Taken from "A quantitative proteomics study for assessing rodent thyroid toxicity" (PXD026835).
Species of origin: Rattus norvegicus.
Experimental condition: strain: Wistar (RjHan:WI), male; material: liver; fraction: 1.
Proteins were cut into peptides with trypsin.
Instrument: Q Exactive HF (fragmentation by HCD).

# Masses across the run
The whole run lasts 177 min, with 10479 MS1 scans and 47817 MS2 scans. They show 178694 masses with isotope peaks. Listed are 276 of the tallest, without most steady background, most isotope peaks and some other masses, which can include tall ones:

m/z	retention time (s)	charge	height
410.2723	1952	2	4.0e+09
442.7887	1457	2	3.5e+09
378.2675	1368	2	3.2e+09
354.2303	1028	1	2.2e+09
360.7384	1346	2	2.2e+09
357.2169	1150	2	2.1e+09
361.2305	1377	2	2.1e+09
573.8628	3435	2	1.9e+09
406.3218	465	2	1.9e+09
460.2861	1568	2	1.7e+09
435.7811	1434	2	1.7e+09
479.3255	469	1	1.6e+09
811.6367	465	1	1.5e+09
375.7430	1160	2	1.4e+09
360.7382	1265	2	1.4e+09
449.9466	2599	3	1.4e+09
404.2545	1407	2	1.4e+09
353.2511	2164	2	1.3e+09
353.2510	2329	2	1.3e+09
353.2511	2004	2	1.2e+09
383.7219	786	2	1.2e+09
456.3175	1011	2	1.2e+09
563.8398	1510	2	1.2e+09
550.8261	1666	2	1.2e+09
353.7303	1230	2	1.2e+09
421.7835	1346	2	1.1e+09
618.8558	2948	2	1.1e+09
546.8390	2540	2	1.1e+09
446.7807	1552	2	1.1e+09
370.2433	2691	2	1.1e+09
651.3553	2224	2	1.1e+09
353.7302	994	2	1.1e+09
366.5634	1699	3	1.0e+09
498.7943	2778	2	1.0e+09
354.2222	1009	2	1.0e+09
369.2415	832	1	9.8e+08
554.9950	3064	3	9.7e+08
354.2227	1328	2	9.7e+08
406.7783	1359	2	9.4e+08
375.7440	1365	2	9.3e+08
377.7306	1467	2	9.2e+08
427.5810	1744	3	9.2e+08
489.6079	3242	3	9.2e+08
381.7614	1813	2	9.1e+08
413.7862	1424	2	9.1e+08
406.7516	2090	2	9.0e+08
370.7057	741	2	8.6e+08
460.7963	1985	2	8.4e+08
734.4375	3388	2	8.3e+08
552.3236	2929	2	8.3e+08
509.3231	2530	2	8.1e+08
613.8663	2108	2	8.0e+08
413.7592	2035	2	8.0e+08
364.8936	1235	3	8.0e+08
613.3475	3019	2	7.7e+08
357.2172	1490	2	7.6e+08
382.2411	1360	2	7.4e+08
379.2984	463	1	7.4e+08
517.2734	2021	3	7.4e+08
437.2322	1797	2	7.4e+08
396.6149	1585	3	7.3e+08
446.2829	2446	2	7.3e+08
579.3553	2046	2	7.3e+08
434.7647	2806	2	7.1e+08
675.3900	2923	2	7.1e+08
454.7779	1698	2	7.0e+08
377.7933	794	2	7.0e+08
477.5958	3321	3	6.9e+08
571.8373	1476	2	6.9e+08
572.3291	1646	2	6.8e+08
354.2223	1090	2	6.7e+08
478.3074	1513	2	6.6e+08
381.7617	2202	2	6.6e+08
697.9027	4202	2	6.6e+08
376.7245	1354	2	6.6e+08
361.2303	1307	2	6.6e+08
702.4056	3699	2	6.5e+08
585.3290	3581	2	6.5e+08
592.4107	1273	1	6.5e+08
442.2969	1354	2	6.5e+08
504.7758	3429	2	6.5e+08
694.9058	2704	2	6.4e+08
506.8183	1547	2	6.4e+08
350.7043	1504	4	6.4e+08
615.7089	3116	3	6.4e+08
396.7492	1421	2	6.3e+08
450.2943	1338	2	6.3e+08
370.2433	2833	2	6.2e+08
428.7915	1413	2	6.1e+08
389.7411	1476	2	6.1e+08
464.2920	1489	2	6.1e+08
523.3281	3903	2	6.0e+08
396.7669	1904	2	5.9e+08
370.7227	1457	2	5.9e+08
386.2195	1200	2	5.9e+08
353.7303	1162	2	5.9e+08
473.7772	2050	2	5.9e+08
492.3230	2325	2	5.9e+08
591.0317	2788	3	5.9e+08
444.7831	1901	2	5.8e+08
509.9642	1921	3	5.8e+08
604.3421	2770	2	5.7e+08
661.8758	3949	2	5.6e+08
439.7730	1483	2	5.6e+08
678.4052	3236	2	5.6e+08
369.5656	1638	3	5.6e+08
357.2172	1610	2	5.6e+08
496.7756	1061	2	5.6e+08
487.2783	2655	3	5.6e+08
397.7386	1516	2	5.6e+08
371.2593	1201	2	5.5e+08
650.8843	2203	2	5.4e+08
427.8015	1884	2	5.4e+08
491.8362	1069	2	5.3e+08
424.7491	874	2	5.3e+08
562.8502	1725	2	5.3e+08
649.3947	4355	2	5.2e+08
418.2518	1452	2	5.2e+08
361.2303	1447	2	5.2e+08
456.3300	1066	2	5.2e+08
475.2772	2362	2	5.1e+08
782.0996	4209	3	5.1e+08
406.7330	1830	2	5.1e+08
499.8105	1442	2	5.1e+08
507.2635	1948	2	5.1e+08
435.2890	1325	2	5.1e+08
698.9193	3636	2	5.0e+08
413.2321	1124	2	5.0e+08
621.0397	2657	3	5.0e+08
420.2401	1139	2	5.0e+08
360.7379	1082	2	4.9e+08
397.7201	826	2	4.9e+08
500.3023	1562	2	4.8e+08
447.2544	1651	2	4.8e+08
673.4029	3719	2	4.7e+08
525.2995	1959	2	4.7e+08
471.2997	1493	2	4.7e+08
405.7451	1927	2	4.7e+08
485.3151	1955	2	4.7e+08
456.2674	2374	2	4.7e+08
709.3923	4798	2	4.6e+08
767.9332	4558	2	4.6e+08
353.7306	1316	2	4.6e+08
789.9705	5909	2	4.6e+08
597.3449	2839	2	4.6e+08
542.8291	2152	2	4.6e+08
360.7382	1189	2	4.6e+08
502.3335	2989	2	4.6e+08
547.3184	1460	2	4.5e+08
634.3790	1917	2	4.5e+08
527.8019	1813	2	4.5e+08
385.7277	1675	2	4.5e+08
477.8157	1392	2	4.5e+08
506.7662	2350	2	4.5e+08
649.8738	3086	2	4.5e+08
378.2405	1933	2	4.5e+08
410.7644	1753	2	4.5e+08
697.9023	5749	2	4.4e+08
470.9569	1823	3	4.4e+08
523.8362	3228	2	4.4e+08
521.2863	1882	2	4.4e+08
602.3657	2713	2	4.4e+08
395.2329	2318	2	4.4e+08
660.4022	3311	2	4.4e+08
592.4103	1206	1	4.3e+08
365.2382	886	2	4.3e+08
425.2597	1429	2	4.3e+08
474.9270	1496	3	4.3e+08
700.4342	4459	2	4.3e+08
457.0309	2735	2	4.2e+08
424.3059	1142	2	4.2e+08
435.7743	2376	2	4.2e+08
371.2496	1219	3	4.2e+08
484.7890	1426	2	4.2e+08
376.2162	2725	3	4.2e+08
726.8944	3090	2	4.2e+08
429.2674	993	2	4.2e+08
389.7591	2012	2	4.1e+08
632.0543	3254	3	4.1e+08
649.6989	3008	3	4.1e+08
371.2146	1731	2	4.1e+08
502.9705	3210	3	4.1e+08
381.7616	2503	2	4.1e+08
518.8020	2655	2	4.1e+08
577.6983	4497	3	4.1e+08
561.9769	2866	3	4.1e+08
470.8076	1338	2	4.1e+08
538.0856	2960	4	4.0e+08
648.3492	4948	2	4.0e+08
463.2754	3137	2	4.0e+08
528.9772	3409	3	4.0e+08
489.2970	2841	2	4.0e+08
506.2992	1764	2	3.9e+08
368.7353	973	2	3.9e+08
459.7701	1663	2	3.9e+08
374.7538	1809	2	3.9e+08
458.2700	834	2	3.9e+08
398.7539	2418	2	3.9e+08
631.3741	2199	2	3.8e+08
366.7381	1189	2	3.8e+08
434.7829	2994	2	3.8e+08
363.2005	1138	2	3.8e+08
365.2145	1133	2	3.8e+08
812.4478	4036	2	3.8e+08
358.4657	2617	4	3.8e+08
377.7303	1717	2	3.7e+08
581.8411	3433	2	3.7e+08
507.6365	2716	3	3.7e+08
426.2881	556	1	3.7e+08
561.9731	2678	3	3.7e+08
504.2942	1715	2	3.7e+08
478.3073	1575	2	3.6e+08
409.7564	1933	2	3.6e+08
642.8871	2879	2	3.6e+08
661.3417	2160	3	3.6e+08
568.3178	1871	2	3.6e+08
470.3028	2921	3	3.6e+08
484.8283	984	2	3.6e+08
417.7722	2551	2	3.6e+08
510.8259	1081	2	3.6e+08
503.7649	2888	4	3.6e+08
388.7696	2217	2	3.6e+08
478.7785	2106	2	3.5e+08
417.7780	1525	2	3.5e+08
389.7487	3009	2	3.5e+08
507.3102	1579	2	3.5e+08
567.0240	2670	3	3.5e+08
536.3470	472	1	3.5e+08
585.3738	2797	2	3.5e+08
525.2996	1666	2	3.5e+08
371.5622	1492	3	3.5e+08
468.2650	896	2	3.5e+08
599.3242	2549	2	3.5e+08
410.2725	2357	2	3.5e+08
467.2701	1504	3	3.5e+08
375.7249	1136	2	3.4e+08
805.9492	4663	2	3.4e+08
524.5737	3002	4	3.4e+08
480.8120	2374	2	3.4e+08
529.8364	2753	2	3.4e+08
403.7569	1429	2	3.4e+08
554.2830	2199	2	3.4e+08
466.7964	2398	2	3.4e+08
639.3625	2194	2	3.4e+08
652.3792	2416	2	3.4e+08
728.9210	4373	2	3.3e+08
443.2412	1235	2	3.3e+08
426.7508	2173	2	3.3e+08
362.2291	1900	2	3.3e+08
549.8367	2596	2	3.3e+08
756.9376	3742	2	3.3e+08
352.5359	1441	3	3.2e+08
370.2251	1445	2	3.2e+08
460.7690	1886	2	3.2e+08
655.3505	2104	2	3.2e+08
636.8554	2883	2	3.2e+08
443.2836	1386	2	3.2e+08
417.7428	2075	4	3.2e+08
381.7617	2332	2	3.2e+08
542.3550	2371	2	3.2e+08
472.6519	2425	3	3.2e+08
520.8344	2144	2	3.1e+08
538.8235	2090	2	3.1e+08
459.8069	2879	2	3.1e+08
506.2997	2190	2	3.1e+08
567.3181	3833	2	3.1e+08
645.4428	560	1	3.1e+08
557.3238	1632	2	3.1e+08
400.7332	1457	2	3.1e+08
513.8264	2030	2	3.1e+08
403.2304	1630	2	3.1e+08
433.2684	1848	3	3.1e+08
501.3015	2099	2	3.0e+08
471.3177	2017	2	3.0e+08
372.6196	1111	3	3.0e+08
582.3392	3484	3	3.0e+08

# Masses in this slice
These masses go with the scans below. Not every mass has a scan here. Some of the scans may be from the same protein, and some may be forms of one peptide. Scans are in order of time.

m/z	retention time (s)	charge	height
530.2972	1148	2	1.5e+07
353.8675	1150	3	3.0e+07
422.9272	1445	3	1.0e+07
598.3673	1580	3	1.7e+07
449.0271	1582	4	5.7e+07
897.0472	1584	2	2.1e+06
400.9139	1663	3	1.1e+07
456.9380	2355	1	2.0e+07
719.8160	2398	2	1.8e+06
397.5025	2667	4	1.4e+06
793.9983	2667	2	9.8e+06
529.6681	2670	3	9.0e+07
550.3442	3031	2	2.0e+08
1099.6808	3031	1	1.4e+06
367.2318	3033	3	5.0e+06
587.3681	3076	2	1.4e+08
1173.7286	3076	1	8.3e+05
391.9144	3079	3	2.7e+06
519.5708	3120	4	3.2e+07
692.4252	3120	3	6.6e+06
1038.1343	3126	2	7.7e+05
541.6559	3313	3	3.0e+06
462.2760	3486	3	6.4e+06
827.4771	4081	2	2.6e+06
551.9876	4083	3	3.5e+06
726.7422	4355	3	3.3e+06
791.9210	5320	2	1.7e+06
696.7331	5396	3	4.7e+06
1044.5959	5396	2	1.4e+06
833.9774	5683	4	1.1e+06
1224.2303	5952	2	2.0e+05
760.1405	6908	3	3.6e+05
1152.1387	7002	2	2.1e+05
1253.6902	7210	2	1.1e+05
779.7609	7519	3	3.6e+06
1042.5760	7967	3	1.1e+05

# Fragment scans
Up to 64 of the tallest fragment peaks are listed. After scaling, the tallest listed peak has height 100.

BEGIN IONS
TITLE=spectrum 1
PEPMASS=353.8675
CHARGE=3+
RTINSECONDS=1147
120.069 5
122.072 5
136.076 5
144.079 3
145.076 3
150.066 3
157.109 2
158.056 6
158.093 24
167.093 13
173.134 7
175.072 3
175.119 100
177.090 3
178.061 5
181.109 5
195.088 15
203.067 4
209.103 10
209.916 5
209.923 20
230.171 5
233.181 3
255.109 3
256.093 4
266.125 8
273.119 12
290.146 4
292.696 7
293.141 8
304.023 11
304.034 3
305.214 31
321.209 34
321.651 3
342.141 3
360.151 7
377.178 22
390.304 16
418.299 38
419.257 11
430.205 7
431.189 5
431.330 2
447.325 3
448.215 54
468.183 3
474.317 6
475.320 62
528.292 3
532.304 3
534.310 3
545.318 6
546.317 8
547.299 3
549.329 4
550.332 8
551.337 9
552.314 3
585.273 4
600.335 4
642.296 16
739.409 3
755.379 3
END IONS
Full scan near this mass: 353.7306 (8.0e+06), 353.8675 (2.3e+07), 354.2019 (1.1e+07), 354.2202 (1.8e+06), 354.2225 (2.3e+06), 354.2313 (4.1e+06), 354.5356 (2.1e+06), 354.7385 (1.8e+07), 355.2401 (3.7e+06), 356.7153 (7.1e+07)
Fragment annotation:
175.119  y1 +R
290.146  y2 +D
377.178  y3 +S
448.215  y4 +A
585.273  y5 +H
293.141  y5^2
642.296  y6 +G
321.651  y6^2
418.299  b1 +[+304.2071]-L
475.320  b2 +G
157.109  y1-H2O
158.093  y1-NH3
273.119  y2-NH3
360.151  y3-NH3
430.205  y4-H2O
431.189  y4-NH3
390.304  a1
447.325  a2
167.093  internal GH-CO
175.072  internal SD-CO
181.109  internal HA-CO
195.088  internal GH
203.067  internal SD
209.103  internal HA
266.125  internal GHA
305.214  cleaved tag
Ranking: {"[+304.2071]-LGHASDR": "99%"}
From: Transketolase (Tkt, P50137)

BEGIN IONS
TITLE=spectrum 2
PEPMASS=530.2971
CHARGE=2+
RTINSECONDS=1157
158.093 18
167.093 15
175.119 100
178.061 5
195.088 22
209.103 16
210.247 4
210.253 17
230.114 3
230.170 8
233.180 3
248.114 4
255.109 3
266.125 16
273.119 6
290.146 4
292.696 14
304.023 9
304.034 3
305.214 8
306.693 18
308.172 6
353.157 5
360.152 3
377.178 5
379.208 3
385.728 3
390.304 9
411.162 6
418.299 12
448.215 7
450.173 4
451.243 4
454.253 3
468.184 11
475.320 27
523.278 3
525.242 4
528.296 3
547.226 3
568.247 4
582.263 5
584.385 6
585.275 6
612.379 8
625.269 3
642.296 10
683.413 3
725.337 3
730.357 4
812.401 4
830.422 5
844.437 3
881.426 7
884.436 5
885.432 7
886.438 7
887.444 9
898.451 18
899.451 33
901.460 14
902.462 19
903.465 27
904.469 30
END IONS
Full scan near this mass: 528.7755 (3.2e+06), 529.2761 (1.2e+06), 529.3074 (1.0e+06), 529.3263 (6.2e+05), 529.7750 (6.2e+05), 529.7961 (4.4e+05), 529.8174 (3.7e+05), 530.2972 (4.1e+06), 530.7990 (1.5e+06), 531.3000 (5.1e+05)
Same neutral mass as scan 1, at another charge and at about the same time. Recurring here: scan 1's b1, b2, y1, y2, y3, y4, y5 and y6.
Fragment annotation:
175.119  y1 +R
290.146  y2 +D
377.178  y3 +S
448.215  y4 +A
585.275  y5 +H
642.296  y6 +G
418.299  b1 +[+304.2071]-L
475.320  b2 +G
612.379  b3 +H
683.413  b4 +A
385.728  b5^2 +S
158.093  y1-NH3
273.119  y2-NH3
360.152  y3-NH3
568.247  y5-NH3
625.269  y6-NH3
390.304  a1
584.385  a3
266.125  internal GHA
353.157  internal GHAS
411.162  internal HASD
305.214  cleaved tag
Ranking: {"[+304.2071]-LGHASDR": "99%"}
From: Transketolase (Tkt, P50137)

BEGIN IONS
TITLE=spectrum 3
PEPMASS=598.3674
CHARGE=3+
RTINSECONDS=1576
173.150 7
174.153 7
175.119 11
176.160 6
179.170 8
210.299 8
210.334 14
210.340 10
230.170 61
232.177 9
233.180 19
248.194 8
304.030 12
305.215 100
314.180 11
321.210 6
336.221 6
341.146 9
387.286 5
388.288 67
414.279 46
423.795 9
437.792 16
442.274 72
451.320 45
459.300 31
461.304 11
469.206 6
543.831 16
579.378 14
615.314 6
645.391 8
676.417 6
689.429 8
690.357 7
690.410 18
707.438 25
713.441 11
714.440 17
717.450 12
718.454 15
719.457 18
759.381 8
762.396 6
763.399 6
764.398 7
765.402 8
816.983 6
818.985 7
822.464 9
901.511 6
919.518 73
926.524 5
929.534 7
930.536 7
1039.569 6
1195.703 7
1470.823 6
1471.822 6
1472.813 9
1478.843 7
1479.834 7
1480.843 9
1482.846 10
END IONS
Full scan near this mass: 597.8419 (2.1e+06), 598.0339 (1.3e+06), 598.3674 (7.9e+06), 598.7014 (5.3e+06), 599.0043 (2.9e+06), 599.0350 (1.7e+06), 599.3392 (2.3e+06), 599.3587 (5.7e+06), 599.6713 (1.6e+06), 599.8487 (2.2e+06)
Fragment annotation:
451.320  y1 +K[+304.2071]
579.378  y2 +Q
707.438  y3 +Q
822.464  y4 +D
919.518  y5 +P
676.417  y6^2 +K[+304.2071]
442.274  b1 +[+304.2071]-H
437.792  b2^2 +K[+304.2071]
543.831  b4^2 +PD
689.429  y3-H2O
690.410  y3-NH3
901.511  y5-H2O
414.279  a1
341.146  internal PDQ
469.206  internal PDQQ
645.391  internal K[+304.2071]PD
305.215  cleaved tag
Ranking: {"[+304.2071]-HK[+304.2071]PDQQK[+304.2071]": "99%"}
From: Transketolase (Tkt, P50137)

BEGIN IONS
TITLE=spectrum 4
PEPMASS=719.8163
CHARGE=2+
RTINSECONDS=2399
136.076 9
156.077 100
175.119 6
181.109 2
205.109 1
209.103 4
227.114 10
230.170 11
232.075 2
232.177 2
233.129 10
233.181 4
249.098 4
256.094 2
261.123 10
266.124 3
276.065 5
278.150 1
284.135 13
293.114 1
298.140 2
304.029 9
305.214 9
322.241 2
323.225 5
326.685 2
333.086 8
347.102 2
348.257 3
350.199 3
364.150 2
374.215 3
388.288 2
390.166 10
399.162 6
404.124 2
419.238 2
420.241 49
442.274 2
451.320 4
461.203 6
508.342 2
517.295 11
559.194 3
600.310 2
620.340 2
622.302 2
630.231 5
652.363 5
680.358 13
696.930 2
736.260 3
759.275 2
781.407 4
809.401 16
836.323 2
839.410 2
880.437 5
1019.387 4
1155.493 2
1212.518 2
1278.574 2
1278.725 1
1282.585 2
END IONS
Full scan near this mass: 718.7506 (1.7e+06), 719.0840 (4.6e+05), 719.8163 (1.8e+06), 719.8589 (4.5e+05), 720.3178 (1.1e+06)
Fragment annotation:
156.077  y1 +H
227.114  y2 +A
284.135  y3 +G
399.162  y4 +D
559.194  y5 +C[+57.0215]
630.231  y6 +A
759.275  y7 +E
1019.387  y9 +PY
420.241  b1 +[+304.2071]-D
517.295  b2 +P
680.358  b3 +Y
809.401  b4 +E
880.437  b5 +A
1155.493  b7 +C[+57.0215]D
1212.518  b8 +G
209.103  y2-H2O
266.124  y3-H2O
652.363  a3
781.407  a4
232.075  internal AC[+57.0215]
233.129  internal PY-CO
261.123  internal PY
276.065  internal C[+57.0215]D
293.114  internal YE
333.086  internal C[+57.0215]DG
347.102  internal AC[+57.0215]D
364.150  internal YEA
390.166  internal PYE
404.124  internal AC[+57.0215]DG
461.203  internal PYEA
736.260  internal PYEAC[+57.0215]D
136.076  Y immonium
305.214  cleaved tag
Ranking: {"[+304.2071]-DPYEAC[+57.0215]DGAH": "99%"}
From: UDP-glucose 6-dehydrogenase (Ugdh, O70199)

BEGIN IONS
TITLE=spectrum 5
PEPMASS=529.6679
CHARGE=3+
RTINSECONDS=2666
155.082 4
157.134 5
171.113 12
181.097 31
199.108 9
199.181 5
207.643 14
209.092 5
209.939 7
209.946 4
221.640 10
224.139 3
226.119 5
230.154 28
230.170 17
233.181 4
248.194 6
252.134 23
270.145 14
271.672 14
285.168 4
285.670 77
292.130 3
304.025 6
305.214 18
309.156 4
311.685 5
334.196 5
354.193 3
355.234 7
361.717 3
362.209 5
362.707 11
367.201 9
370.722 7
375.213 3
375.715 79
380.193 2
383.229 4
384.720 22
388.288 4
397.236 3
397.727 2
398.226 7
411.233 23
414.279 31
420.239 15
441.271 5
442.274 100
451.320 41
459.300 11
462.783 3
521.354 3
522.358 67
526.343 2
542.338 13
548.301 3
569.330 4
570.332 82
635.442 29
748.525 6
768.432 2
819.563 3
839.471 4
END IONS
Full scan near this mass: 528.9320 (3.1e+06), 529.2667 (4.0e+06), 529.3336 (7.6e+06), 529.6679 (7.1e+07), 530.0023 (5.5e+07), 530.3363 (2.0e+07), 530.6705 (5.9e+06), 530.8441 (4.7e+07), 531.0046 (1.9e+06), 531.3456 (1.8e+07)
Fragment annotation:
451.320  y1 +K[+304.2071]
522.358  y2 +A
635.442  y3 +I
748.525  y4 +I
819.563  y5 +A
442.274  b1 +[+304.2071]-H
221.640  b1^2
570.332  b2 +Q
285.670  b2^2
334.196  b3^2 +P
768.432  b4 +T
384.720  b4^2
839.471  b5 +A
420.239  b5^2
375.715  b4-H2O^2
411.233  b5-H2O^2
414.279  a1
542.338  a2
171.113  internal PT-CO
181.097  internal PT-H2O
199.108  internal PT
226.119  internal QP
252.134  internal PTA-H2O
270.145  internal PTA
383.229  internal PTAI
305.214  cleaved tag
Ranking: {"[+304.2071]-HQPTAIIAK[+304.2071]": "99%"}
From: Transketolase (Tkt, P50137)

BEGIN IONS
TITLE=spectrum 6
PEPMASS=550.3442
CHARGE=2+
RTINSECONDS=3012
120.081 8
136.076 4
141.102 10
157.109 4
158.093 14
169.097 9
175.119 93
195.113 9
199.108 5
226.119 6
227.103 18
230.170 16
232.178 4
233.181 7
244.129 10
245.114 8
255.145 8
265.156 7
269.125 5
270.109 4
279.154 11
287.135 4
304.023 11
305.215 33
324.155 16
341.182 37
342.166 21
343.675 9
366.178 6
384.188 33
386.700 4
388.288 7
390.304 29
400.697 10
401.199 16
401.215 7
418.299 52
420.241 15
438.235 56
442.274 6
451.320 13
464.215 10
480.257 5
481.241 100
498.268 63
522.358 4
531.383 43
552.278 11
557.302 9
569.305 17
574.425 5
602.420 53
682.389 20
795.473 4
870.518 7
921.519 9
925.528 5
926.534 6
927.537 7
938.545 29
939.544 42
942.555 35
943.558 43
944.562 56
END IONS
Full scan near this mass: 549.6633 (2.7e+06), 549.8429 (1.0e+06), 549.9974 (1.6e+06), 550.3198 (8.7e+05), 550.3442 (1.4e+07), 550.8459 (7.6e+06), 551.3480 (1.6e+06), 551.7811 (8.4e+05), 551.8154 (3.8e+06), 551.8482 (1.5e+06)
Fragment annotation:
175.119  y1 +R
401.215  y3 +PE
498.268  y4 +P
569.305  y5 +A
682.389  y6 +I
418.299  b1 +[+304.2071]-I
531.383  b2 +I
602.420  b3 +A
157.109  y1-H2O
158.093  y1-NH3
287.135  y2-NH3
384.188  y3-NH3
480.257  y4-H2O
481.241  y4-NH3
552.278  y5-NH3
390.304  a1
574.425  a3
141.102  internal AP-CO
169.097  internal AP
195.113  internal PP
199.108  internal PE-CO
227.103  internal PE
324.155  internal PPE
305.215  cleaved tag
Ranking: {"[+304.2071]-IIAPPER": "99%"}
From: Actin, cytoplasmic 1 (Actb, P60711) (or a close relative)

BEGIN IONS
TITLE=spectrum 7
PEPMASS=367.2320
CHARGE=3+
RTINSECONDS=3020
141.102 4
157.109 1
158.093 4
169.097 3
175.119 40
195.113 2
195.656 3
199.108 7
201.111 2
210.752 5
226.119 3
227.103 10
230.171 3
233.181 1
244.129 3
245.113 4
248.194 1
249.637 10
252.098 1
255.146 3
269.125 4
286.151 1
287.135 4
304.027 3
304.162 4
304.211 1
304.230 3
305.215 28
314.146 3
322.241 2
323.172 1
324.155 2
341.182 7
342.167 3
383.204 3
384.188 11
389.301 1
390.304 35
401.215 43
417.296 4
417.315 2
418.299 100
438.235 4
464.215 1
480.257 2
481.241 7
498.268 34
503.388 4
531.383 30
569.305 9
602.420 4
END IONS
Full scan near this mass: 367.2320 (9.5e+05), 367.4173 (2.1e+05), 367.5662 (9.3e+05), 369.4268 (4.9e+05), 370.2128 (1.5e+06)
Same neutral mass as scan 6, in a different charge state and at about the same time. Shared peaks include that scan's b1, b2, b3, y1, y3, y4 and y5.
Fragment annotation:
175.119  y1 +R
304.162  y2 +E
401.215  y3 +P
201.111  y3^2
498.268  y4 +P
249.637  y4^2
569.305  y5 +A
418.299  b1 +[+304.2071]-I
531.383  b2 +I
602.420  b3 +A
157.109  y1-H2O
158.093  y1-NH3
286.151  y2-H2O
287.135  y2-NH3
383.204  y3-H2O
384.188  y3-NH3
480.257  y4-H2O
481.241  y4-NH3
390.304  a1
503.388  a2
141.102  internal AP-CO
169.097  internal AP
195.113  internal PP
199.108  internal PE-CO
227.103  internal PE
324.155  internal PPE
305.215  cleaved tag
Ranking: {"[+304.2071]-IIAPPER": "99%"}
From: Actin, cytoplasmic 1 (Actb, P60711) (or a close relative)

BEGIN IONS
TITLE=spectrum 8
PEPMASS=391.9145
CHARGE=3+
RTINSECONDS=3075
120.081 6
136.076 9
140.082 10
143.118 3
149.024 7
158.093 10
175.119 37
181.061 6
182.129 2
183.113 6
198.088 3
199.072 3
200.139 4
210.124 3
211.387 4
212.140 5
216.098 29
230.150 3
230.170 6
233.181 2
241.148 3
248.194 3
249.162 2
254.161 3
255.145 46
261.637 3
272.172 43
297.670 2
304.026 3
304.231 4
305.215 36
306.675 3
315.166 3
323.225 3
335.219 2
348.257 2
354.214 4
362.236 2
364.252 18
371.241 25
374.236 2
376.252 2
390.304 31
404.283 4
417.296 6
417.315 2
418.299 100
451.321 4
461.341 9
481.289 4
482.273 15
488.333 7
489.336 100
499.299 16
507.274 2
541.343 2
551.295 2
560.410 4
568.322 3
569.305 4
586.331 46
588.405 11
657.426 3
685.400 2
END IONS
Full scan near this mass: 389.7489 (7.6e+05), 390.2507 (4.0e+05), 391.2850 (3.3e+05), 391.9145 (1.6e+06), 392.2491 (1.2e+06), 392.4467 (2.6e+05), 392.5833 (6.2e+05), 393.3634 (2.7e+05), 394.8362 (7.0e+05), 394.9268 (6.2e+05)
Fragment annotation:
175.119  y1 +R
272.172  y2 +P
371.241  y3 +V
499.299  y4 +Q
586.331  y5 +S
685.400  y6 +V
418.299  b1 +[+304.2071]-L
489.336  b2 +A
588.405  b3 +V
158.093  y1-NH3
254.161  y2-H2O
255.145  y2-NH3
354.214  y3-NH3
481.289  y4-H2O
482.273  y4-NH3
568.322  y5-H2O
569.305  y5-NH3
657.426  b4-H2O
390.304  a1
461.341  a2
560.410  a3
198.088  internal SQ-H2O
216.098  internal SQ
315.166  internal VSQ
305.215  cleaved tag
Ranking: {"[+304.2071]-LAVSQVPR": "99%"}
From: Transketolase (Tkt, P50137)

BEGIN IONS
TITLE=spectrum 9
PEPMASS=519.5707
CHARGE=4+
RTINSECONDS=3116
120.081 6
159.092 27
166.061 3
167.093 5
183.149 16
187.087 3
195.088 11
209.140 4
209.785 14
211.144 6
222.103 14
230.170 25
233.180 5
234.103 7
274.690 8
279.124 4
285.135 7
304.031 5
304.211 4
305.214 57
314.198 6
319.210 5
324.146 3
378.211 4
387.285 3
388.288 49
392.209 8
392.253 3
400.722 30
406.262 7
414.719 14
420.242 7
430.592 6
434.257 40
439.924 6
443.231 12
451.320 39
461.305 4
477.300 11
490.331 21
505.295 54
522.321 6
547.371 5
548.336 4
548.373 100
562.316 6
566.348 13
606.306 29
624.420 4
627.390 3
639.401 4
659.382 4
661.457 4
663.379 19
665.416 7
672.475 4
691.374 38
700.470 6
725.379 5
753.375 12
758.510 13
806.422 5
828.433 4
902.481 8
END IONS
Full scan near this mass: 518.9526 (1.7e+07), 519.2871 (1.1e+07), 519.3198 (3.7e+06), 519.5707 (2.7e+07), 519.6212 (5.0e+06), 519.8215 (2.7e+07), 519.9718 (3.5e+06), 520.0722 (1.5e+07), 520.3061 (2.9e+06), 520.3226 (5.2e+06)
Fragment annotation:
451.320  y1 +K[+304.2071]
548.373  y2 +P
274.690  y2^2
661.457  y3 +L
758.510  y4 +P
624.420  y6^2 +GK[+304.2071]
434.257  b1 +[+304.2071]-E
505.295  b2 +A
691.374  b3 +W
828.433  b4 +H
414.719  b4^2
443.231  b5^2 +G
659.382  b6^2 +K[+304.2071]
439.924  b6^3
406.262  a1
477.300  a2
663.379  a3
167.093  internal HG-CO
183.149  internal PL-CO
195.088  internal HG
211.144  internal PL
324.146  internal WH
490.331  internal GK[+304.2071]
627.390  internal HGK[+304.2071]
700.470  internal GK[+304.2071]PL
159.092  W immonium
305.214  cleaved tag
Ranking: {"[+304.2071]-EAWHGK[+304.2071]PLPK[+304.2071]": "99%"}
From: Transketolase (Tkt, P50137)

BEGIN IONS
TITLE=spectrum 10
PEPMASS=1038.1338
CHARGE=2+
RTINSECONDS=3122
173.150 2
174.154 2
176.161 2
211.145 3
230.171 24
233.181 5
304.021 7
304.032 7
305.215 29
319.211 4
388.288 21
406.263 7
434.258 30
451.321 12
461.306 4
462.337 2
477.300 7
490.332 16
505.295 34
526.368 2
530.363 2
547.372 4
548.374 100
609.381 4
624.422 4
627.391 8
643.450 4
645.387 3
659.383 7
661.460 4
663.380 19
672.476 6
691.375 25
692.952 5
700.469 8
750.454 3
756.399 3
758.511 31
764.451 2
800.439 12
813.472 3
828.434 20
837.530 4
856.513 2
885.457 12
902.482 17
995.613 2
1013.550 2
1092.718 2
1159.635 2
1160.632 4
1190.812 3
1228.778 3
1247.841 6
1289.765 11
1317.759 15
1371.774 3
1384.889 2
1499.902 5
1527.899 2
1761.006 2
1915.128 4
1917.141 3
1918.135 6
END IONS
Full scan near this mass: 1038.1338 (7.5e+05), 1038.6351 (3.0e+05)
The same neutral mass as scan 9, in a different charge state and at about the same time. The peaks in common include that scan's b3, b4, b6^2, y1, y2, y3, y4 and y6^2.
Fragment annotation:
451.321  y1 +K[+304.2071]
548.374  y2 +P
661.460  y3 +L
758.511  y4 +P
1190.812  y5 +K[+304.2071]
1247.841  y6 +G
624.422  y6^2
1384.889  y7 +H
692.952  y7^2
434.258  b1 +[+304.2071]-E
505.295  b2 +A
691.375  b3 +W
828.434  b4 +H
885.457  b5 +G
1317.759  b6 +K[+304.2071]
659.383  b6^2
1527.899  b8 +PL
764.451  b8^2
530.363  y2-H2O
643.450  y3-H2O
406.263  a1
477.300  a2
663.380  a3
800.439  a4
1289.765  a6
1499.902  a8
211.145  internal PL
462.337  internal GK[+304.2071]-CO
490.332  internal GK[+304.2071]
627.391  internal HGK[+304.2071]
700.469  internal GK[+304.2071]PL
813.472  internal WHGK[+304.2071]
305.215  cleaved tag
Ranking: {"[+304.2071]-EAWHGK[+304.2071]PLPK[+304.2071]": "99%"}
From: Transketolase (Tkt, P50137)

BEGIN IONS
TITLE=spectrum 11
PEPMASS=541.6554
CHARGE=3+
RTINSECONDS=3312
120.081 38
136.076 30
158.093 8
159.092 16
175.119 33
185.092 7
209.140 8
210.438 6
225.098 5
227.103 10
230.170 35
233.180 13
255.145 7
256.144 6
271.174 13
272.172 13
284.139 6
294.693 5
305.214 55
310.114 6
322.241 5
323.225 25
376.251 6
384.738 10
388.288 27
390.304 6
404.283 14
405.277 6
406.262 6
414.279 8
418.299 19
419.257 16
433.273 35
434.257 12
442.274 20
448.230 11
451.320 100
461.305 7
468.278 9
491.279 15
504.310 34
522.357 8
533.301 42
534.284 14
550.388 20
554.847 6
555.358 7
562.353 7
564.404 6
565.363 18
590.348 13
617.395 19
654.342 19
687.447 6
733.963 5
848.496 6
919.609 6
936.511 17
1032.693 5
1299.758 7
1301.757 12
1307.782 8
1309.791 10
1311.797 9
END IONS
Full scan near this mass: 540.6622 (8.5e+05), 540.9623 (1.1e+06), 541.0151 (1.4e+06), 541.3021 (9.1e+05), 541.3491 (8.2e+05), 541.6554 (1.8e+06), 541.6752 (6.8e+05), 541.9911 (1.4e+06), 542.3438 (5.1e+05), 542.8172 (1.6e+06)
Fragment annotation:
451.320  y1 +K[+304.2071]
550.388  y2 +V
687.447  y3 +H
433.273  b1 +[+304.2071]-Q
504.310  b2 +A
617.395  b3 +L
936.511  b6 +FGD
405.277  a1
310.114  internal GDH
120.081  F immonium
305.214  cleaved tag
Ranking: {"[+304.2071]-QALFGDHVK[+304.2071]": "99%"}
From: Monoacylglycerol lipase ABHD2 (Abhd2, A0A0G2K337)

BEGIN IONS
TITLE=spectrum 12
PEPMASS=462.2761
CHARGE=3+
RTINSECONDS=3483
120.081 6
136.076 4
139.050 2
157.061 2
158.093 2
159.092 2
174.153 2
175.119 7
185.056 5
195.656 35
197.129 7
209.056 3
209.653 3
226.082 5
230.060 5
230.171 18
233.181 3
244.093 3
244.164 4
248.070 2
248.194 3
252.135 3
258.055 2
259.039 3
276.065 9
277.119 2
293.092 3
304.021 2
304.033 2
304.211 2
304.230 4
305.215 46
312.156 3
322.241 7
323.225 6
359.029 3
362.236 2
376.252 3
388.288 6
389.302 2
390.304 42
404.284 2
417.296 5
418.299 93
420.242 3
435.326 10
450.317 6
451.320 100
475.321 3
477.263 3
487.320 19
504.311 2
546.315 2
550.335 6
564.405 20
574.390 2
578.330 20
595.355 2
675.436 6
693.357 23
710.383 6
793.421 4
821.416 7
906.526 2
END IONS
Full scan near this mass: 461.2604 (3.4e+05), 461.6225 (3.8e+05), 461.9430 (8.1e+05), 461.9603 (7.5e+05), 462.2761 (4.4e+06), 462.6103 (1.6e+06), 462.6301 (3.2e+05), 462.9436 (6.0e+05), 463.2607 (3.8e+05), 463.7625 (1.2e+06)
Fragment annotation:
451.320  y1 +K[+304.2071]
564.405  y2 +L
376.252  b1 +[+304.2071]-A
578.330  b3 +MA
821.416  b5 +EN
550.335  a3
793.421  a5
305.215  cleaved tag
Ranking: {"[+304.2071]-AMAENLK[+304.2071]": "35%"}
From: Mitochondria-eating protein (Spata18, A0A0H2UHA4), if the peptide is right

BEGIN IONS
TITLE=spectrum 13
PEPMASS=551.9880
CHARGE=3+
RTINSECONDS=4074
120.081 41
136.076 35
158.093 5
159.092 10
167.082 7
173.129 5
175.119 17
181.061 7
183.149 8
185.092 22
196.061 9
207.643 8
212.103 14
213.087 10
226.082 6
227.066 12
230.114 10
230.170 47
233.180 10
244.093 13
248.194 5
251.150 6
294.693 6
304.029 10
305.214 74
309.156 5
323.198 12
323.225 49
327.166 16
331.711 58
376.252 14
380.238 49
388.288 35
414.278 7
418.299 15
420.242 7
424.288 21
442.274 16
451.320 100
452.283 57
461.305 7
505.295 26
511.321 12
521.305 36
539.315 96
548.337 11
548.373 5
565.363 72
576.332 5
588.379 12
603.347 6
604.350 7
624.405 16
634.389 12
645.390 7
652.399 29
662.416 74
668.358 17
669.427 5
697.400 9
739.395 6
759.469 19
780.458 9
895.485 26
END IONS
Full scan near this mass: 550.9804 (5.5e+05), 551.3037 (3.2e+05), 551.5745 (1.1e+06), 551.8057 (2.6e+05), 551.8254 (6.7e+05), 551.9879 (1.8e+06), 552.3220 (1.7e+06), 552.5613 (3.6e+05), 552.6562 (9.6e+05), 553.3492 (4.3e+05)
Fragment annotation:
451.320  y1 +K[+304.2071]
565.363  y2 +N
662.416  y3 +P
331.711  y3^2
759.469  y4 +P
380.238  y4^2
452.283  b1 +[+304.2071]-F
539.315  b2 +S
652.399  b3 +L
780.458  b4 +Q
895.485  b5 +D
548.337  y2-NH3
645.390  y3-NH3
323.198  y3-NH3^2
521.305  b2-H2O
634.389  b3-H2O
424.288  a1
511.321  a2
624.405  a3
185.092  internal DP-CO
212.103  internal PN
213.087  internal DP
244.093  internal QD
309.156  internal PPN
120.081  F immonium
305.214  cleaved tag
Ranking: {"[+304.2071]-FSLQDPPNK[+304.2071]": "99%"}
From: UDP-glucose 6-dehydrogenase (Ugdh, O70199)

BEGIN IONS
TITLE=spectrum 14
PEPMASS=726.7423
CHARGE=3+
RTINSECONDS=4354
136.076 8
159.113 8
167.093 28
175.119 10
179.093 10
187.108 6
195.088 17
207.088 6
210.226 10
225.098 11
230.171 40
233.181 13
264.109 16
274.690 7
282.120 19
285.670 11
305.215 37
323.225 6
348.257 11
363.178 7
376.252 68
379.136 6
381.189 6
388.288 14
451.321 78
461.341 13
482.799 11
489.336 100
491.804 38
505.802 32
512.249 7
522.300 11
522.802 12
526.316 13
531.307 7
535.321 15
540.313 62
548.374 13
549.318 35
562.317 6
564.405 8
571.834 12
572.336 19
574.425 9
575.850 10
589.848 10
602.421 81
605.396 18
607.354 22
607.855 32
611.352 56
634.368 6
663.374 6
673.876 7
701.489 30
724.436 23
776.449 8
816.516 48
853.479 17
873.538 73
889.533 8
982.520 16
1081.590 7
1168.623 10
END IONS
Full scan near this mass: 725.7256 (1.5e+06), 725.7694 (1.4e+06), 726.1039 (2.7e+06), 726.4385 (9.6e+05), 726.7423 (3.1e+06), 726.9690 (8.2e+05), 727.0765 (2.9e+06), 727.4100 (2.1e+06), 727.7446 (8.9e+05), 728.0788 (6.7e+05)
Fragment annotation:
451.321  y1 +K[+304.2071]
611.352  y2 +C[+57.0215]
724.436  y3 +L
853.479  y4 +E
982.520  y5 +E
1081.590  y6 +V
1168.623  y7 +S
376.252  b1 +[+304.2071]-A
489.336  b2 +I
602.421  b3 +I
701.489  b4 +V
816.516  b5 +D
873.538  b6 +G
505.802  b7^2 +H
549.318  b8^2 +S
663.374  b10^2 +VE
540.313  b8-H2O^2
589.848  b9-H2O^2
348.257  a1
461.341  a2
574.425  a3
159.113  internal SV-CO
167.093  internal GH-CO
187.108  internal SV
195.088  internal GH
207.088  internal HS-H2O
225.098  internal HS
264.109  internal GHS-H2O
282.120  internal GHS
381.189  internal GHSV
305.215  cleaved tag
Ranking: {"[+304.2071]-AIIVDGHSVEELC[+57.0215]K[+304.2071]": "99%"}
From: Transketolase (Tkt, P50137)

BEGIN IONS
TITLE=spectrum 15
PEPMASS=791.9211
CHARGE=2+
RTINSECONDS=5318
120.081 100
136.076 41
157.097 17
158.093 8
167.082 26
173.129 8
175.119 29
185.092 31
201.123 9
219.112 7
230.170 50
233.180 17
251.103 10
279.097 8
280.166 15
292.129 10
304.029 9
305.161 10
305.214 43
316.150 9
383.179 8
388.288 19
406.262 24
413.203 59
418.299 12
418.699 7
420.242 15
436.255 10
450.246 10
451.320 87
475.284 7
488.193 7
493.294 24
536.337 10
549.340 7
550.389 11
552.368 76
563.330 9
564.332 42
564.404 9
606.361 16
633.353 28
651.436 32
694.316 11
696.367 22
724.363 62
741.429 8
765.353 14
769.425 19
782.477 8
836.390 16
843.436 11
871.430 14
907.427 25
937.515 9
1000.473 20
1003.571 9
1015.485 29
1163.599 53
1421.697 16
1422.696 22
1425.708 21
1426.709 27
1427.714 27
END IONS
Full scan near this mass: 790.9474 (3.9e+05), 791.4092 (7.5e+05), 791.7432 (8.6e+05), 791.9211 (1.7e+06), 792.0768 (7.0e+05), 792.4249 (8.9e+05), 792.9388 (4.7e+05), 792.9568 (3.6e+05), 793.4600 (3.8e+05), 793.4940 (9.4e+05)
Fragment annotation:
175.119  y1 +R
450.246  y4 +GAF
563.330  y5 +L
1003.571  y11
1163.599  y12 +C[+57.0215]
420.242  b1 +[+304.2071]-D
694.316  b4 +C[+57.0215]GG
765.353  b5 +A
836.390  b6 +A
907.427  b7 +A
158.093  y1-NH3
305.161  y2-NH3
120.081  F immonium
305.214  cleaved tag
Ranking: {"[+304.2071]-DC[+57.0215]GGAAAILGAFR": "99%"}
From: Aminopeptidase-like 1 (Npepl1, A0A8I5Y6D5)

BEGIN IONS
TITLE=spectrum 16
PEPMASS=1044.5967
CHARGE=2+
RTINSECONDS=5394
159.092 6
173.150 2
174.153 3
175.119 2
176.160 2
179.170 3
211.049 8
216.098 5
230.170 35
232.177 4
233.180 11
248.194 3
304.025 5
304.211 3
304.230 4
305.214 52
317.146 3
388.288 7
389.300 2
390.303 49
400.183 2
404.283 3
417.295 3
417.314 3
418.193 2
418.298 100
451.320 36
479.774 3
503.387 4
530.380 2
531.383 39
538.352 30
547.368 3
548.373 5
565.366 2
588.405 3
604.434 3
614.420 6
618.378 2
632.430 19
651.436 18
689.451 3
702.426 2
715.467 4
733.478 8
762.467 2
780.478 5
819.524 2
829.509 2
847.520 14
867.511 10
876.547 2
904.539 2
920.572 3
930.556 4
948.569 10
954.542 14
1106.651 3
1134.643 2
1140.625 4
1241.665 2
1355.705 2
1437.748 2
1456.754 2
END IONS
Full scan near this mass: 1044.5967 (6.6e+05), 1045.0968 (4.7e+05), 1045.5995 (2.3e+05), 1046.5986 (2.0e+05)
Fragment annotation:
451.320  y1 +K[+304.2071]
538.352  y2 +S
651.436  y3 +L
780.478  y4 +E
867.511  y5 +S
954.542  y6 +S
1140.625  y7 +W
1241.665  y8 +T
1355.705  y9 +N
1456.754  y10 +T
418.298  b1 +[+304.2071]-I
531.383  b2 +L
632.430  b3 +T
733.478  b4 +T
847.520  b5 +N
948.569  b6 +T
1134.643  b7 +W
1437.748  b10 +SSE
762.467  y4-H2O
614.420  b3-H2O
715.467  b4-H2O
829.509  b5-H2O
930.556  b6-H2O
390.303  a1
503.387  a2
604.434  a3
819.524  a5
920.572  a6
1106.651  a7
216.098  internal TN
317.146  internal TTN
418.193  internal TTNT
159.092  W immonium
305.214  cleaved tag
Ranking: {"[+304.2071]-ILTTNTWSSELSK[+304.2071]": "99%"}
From: UDP-glucose 6-dehydrogenase (Ugdh, O70199)

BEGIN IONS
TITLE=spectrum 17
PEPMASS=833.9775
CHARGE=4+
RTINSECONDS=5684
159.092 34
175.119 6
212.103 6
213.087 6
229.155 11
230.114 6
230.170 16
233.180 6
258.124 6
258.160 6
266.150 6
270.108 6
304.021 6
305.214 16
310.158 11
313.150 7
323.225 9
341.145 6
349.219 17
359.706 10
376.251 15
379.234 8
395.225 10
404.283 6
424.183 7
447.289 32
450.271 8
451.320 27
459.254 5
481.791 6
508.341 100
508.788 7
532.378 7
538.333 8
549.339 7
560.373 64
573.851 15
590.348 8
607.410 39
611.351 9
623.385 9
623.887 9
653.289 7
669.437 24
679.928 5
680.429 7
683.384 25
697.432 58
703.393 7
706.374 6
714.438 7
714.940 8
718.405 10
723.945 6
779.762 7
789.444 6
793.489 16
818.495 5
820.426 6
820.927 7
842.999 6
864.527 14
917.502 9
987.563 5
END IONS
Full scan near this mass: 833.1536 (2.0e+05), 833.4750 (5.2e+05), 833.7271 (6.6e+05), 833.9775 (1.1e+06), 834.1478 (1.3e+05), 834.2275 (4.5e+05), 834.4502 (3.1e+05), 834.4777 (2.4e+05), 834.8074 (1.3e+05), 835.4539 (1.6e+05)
Fragment annotation:
451.320  y1 +K[+304.2071]
508.341  y2 +G
607.410  y3 +V
793.489  y4 +W
864.527  y5 +A
376.251  b1 +[+304.2071]-A
447.289  b2 +A
560.373  b3 +L
697.432  b4 +H
349.219  b4^2
481.791  b7^2 +PPA
538.333  b8^2 +L
573.851  b9^2 +A
623.385  b10^2 +V
679.928  b11^2 +L
714.438  b12-H2O^2
532.378  a3
669.437  a4
212.103  internal TQ-H2O
213.087  internal PD
230.114  internal TQ
258.124  internal AW
266.150  internal PPA
270.108  internal PDG
341.145  internal PDGA
379.234  internal PPAL
450.271  internal PPALA
549.339  internal PPALAV
159.092  W immonium
305.214  cleaved tag
623.887  b10^2 isotope
680.429  b11^2 isotope
714.940  b12-H2O^2 isotope
Ranking: {"[+304.2071]-AALHPPALAVLSHTPDGATQTIAWVGK[+304.2071] with an M+2 precursor": "98%"}
From: Aminopeptidase-like 1 (Npepl1, A0A8I5Y6D5)

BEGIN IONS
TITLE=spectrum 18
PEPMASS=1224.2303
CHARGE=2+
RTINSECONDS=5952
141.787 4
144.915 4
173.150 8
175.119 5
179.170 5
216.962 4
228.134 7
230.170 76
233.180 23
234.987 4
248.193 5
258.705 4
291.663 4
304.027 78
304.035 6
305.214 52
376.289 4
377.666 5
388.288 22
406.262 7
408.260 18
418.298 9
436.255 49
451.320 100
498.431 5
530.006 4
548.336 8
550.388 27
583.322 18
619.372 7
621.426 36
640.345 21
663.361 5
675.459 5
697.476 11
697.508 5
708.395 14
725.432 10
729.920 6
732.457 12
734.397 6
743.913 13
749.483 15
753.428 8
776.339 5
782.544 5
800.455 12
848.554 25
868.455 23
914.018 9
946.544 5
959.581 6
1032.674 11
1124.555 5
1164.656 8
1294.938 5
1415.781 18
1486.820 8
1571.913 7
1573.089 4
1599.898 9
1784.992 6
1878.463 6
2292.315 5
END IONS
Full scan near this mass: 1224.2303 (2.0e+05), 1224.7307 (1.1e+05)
Fragment annotation:
451.320  y1 +K[+304.2071]
550.388  y2 +V
621.426  y3 +A
749.483  y4 +Q
848.554  y5 +V
1032.674  y7 +AI
436.255  b1 +[+304.2071]-M
583.322  b2 +F
640.345  b3 +G
753.428  b4 +I
868.455  b5 +D
1415.781  b7 +K[+304.2071]D
708.395  b7^2
1486.820  b8 +A
743.913  b8^2
1599.898  b9 +I
800.455  b9^2
914.018  b11^2 +VQ
732.457  y4-NH3
408.260  a1
725.432  a4
1571.913  a9
228.134  internal VQ
548.336  internal DK[+304.2071]
619.372  internal K[+304.2071]DA
663.361  internal DK[+304.2071]D
734.397  internal DK[+304.2071]DA
305.214  cleaved tag
Ranking: {"[+304.2071]-MFGIDK[+304.2071]DAIVQAVK[+304.2071]": "99%"}
From: Transketolase (Tkt, P50137)

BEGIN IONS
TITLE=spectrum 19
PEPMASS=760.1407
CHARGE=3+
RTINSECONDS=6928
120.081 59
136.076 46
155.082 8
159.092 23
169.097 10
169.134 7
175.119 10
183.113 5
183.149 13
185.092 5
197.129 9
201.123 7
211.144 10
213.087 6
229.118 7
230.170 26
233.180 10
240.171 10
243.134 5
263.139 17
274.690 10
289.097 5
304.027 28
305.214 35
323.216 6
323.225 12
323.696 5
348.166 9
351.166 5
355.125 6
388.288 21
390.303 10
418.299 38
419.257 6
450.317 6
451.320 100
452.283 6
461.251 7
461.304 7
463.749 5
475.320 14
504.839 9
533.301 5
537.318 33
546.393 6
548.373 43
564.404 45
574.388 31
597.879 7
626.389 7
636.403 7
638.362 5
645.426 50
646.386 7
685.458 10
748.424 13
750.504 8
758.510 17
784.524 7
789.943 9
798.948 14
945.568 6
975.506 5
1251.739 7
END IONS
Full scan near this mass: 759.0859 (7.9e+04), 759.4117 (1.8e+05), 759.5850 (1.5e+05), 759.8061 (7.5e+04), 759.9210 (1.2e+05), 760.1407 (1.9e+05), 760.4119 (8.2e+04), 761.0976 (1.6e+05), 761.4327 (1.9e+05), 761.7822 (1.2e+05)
Fragment annotation: no ion series assigned
Ranking: no reliable match

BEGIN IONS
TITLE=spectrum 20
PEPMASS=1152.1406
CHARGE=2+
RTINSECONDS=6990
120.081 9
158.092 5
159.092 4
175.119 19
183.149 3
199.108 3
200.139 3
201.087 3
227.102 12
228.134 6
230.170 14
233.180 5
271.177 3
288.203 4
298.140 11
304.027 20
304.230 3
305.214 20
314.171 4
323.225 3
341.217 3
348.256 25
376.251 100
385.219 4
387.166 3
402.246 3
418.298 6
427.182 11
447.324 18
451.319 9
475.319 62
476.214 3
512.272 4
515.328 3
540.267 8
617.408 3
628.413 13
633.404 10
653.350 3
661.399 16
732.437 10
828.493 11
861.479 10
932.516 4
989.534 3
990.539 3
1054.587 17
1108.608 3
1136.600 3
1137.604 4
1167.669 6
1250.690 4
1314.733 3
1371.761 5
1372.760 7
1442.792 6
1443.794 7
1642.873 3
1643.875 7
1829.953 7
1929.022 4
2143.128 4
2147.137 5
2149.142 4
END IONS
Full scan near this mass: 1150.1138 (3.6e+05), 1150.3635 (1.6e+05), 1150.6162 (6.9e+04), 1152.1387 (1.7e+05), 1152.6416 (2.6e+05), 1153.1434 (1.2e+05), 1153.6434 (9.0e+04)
Fragment annotation:
175.119  y1 +R
288.203  y2 +L
402.246  y3 +N
515.328  y4 +L
628.413  y5 +L
828.493  y7 +AE
1054.587  y9 +PE
1167.669  y10 +L
1314.733  y11 +F
1371.761  y12 +G
1442.792  y13 +A
1642.873  y15 +AE
376.251  b1 +[+304.2071]-A
475.319  b2 +V
661.399  b3 +W
732.437  b4 +A
861.479  b5 +E
932.516  b6 +A
989.534  b7 +G
1136.600  b8 +F
158.092  y1-NH3
271.177  y2-NH3
385.219  y3-NH3
348.256  a1
447.324  a2
633.404  a3
1108.608  a8
199.108  internal PE-CO
200.139  internal LN-CO
201.087  internal AE
227.102  internal PE
228.134  internal LN
298.140  internal PEA
314.171  internal AEL
341.217  internal LLN
387.166  internal WAE
427.182  internal PEAE
540.267  internal PEAEL
653.350  internal PEAELL
120.081  F immonium
159.092  W immonium
305.214  cleaved tag
990.539  b7 isotope
1137.604  b8 isotope
1372.760  y12 isotope
1443.794  y13 isotope
Ranking: {"[+304.2071]-AVWAEAGFLPEAELLNLR": "99%"}
From: Transketolase (Tkt, P50137)

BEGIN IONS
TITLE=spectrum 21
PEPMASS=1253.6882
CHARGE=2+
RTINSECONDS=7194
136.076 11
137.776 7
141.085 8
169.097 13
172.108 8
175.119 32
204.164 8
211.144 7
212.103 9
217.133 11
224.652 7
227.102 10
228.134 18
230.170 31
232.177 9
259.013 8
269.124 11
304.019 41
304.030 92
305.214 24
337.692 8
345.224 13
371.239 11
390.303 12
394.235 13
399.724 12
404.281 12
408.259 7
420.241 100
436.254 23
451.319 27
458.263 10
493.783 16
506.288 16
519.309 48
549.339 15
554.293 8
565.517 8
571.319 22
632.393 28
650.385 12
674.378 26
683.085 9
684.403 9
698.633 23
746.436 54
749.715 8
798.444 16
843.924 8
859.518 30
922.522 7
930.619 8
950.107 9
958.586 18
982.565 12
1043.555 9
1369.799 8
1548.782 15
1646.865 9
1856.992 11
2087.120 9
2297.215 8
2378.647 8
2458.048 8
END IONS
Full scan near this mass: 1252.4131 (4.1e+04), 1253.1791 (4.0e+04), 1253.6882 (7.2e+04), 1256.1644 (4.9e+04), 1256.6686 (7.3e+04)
Fragment annotation:
175.119  y1 +R
345.224  y3 +VA
571.319  y5 +PE
684.403  y6 +L
798.444  y7 +N
982.565  y9 +AL
1646.865  y14
420.241  b1 +[+304.2071]-D
519.309  b2 +V
632.393  b3 +L
746.436  b4 +N
859.518  b5 +L
958.586  b6 +V
554.293  y5-NH3
136.076  Y immonium
305.214  cleaved tag
Ranking: {"[+304.2071]-DVLNLVYLC[+57.0215]EALNLPEVAR with an M+1 precursor": "99%"}
From: UDP-glucose 6-dehydrogenase (Ugdh, O70199)

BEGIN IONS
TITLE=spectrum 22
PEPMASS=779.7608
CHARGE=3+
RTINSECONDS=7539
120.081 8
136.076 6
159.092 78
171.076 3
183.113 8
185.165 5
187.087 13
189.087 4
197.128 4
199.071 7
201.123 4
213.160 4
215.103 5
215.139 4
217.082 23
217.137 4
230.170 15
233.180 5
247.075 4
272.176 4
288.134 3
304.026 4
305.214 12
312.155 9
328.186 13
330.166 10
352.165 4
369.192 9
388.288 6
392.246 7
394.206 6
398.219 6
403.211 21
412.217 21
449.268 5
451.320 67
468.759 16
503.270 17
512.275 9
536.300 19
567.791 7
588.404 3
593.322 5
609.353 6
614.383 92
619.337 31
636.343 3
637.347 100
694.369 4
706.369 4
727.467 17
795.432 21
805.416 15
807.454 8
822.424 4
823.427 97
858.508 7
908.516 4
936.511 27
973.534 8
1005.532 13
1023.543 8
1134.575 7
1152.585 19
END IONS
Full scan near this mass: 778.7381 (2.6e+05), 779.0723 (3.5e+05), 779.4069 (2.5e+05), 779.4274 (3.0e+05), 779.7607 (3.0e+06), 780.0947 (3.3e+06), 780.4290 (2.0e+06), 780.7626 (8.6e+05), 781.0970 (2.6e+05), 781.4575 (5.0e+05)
Fragment annotation:
451.320  y1 +K[+304.2071]
614.383  y2 +Y
727.467  y3 +I
858.508  y4 +M
973.534  y5 +D
392.246  b1 +[+304.2071]-S
449.268  b2 +G
536.300  b3 +S
637.347  b4 +T
823.427  b5 +W
936.511  b6 +I
1023.543  b7 +S
1152.585  b8 +E
619.337  b4-H2O
805.416  b5-H2O
1005.532  b7-H2O
1134.575  b8-H2O
609.353  a4
795.432  a5
908.516  a6
171.076  internal ST-H2O
183.113  internal IS-H2O
185.165  internal IV-CO
189.087  internal ST
199.071  internal SE-H2O
201.123  internal IS
213.160  internal IV
215.103  internal VD
217.082  internal SE
247.075  internal DM
288.134  internal TW
312.155  internal ISE-H2O
328.186  internal IVD
330.166  internal ISE
136.076  Y immonium
159.092  W immonium
305.214  cleaved tag
Ranking: {"[+304.2071]-SGSTWISEIVDMIYK[+304.2071]": "75%"}

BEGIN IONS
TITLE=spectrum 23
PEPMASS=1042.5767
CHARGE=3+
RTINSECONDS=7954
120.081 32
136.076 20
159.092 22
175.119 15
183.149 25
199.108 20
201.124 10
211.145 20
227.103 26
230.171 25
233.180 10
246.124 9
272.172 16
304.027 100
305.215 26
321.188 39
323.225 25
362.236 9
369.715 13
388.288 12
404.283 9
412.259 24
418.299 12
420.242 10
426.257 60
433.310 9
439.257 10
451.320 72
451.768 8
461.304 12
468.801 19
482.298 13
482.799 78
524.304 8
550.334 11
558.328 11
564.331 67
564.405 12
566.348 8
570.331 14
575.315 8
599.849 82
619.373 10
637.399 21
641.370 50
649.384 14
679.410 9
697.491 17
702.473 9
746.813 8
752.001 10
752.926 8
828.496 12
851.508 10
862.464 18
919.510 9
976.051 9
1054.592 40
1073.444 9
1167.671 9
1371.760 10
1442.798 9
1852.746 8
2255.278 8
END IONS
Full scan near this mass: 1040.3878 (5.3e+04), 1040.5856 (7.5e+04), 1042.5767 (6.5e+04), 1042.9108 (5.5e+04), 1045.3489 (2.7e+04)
Against scan 20, this peptide measures about 822.44 Da heavier. Shared peaks include scan 20's y1, y7, y9, y10, y12 and y13.
Fragment annotation:
175.119  y1 +R
828.496  y7
1054.592  y9 +PE
1167.671  y10 +L
1371.760  y12 +GF
1442.798  y13 +A
362.236  b1 +[+304.2071]-G
570.331  b3 +HA
641.370  b4 +A
321.188  b4^2
369.715  b5^2 +P
851.508  b6 +I
426.257  b6^2
482.799  b7^2 +L
564.331  b8^2 +Y
599.849  b9^2 +A
649.384  b10^2 +V
183.149  internal PI-CO
199.108  internal PE-CO
211.145  internal PI
227.103  internal PE
558.328  internal PILYA
120.081  F immonium
136.076  Y immonium
159.092  W immonium
305.215  cleaved tag
Ranking: {"[+304.2071]-GHAAPILYAVWAEAGFLPEAELLNLR": "99%"}
From: Transketolase (Tkt, P50137)

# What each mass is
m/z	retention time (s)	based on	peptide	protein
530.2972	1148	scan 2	[+304.2071]-LGHASDR	Tkt
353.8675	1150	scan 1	[+304.2071]-LGHASDR	Tkt
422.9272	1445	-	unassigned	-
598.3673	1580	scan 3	[+304.2071]-HK[+304.2071]PDQQK[+304.2071]	Tkt
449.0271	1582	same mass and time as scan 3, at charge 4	[+304.2071]-HK[+304.2071]PDQQK[+304.2071]	Tkt
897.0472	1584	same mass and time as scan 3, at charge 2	[+304.2071]-HK[+304.2071]PDQQK[+304.2071]	Tkt
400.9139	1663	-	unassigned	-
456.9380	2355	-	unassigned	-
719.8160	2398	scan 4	[+304.2071]-DPYEAC[+57.0215]DGAH	Ugdh
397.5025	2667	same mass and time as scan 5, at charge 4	[+304.2071]-HQPTAIIAK[+304.2071]	Tkt
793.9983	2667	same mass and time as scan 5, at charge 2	[+304.2071]-HQPTAIIAK[+304.2071]	Tkt
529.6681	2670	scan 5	[+304.2071]-HQPTAIIAK[+304.2071]	Tkt
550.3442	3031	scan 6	[+304.2071]-IIAPPER	Actb (or a close relative)
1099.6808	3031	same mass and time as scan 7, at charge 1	[+304.2071]-IIAPPER	Actb (or a close relative)
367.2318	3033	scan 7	[+304.2071]-IIAPPER	Actb (or a close relative)
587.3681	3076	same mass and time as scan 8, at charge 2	[+304.2071]-LAVSQVPR	Tkt
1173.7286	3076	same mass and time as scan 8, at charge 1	[+304.2071]-LAVSQVPR	Tkt
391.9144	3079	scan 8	[+304.2071]-LAVSQVPR	Tkt
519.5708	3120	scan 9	[+304.2071]-EAWHGK[+304.2071]PLPK[+304.2071]	Tkt
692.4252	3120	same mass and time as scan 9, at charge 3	[+304.2071]-EAWHGK[+304.2071]PLPK[+304.2071]	Tkt
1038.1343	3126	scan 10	[+304.2071]-EAWHGK[+304.2071]PLPK[+304.2071]	Tkt
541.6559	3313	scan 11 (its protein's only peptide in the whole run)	[+304.2071]-QALFGDHVK[+304.2071]	Abhd2 (rests on one peptide)
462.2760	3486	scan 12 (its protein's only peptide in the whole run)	[+304.2071]-AMAENLK[+304.2071] (only a guess)	Spata18, if the peptide is right (rests on one peptide)
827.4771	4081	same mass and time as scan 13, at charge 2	[+304.2071]-FSLQDPPNK[+304.2071]	Ugdh
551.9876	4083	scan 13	[+304.2071]-FSLQDPPNK[+304.2071]	Ugdh
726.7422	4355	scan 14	[+304.2071]-AIIVDGHSVEELC[+57.0215]K[+304.2071]	Tkt
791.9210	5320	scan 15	[+304.2071]-DC[+57.0215]GGAAAILGAFR	Npepl1
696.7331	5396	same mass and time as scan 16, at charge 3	[+304.2071]-ILTTNTWSSELSK[+304.2071]	Ugdh
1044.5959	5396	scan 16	[+304.2071]-ILTTNTWSSELSK[+304.2071]	Ugdh
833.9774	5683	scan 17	[+304.2071]-AALHPPALAVLSHTPDGATQTIAWVGK[+304.2071] with an M+2 precursor	Npepl1
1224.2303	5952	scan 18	[+304.2071]-MFGIDK[+304.2071]DAIVQAVK[+304.2071]	Tkt
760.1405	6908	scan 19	unassigned	-
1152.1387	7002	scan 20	[+304.2071]-AVWAEAGFLPEAELLNLR	Tkt
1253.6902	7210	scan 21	[+304.2071]-DVLNLVYLC[+57.0215]EALNLPEVAR with an M+1 precursor	Ugdh
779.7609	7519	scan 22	[+304.2071]-SGSTWISEIVDMIYK[+304.2071] (uncertain)	-
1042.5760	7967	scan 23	[+304.2071]-GHAAPILYAVWAEAGFLPEAELLNLR	Tkt

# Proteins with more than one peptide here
- Scans 1, 2, 3, 5, 8, 9, 10, 14, 18, 20 and 23: 9 peptides of Transketolase (Tkt, P50137). These scans cover residues 5-11, 76-101, 213-226, 233-241, 255-264, 328-334, 587-594 and 604-617 of its 623 residues.
- Scans 4, 13, 16 and 21: 4 peptides of UDP-glucose 6-dehydrogenase (Ugdh, O70199). These scans cover residues 208-220, 280-298, 400-409 and 481-489 of its 493 residues.
- Scans 15 and 17: 2 peptides of Aminopeptidase-like 1 (Npepl1, A0A8I5Y6D5). These scans cover residues 234-260 and 283-295 of its 566 residues.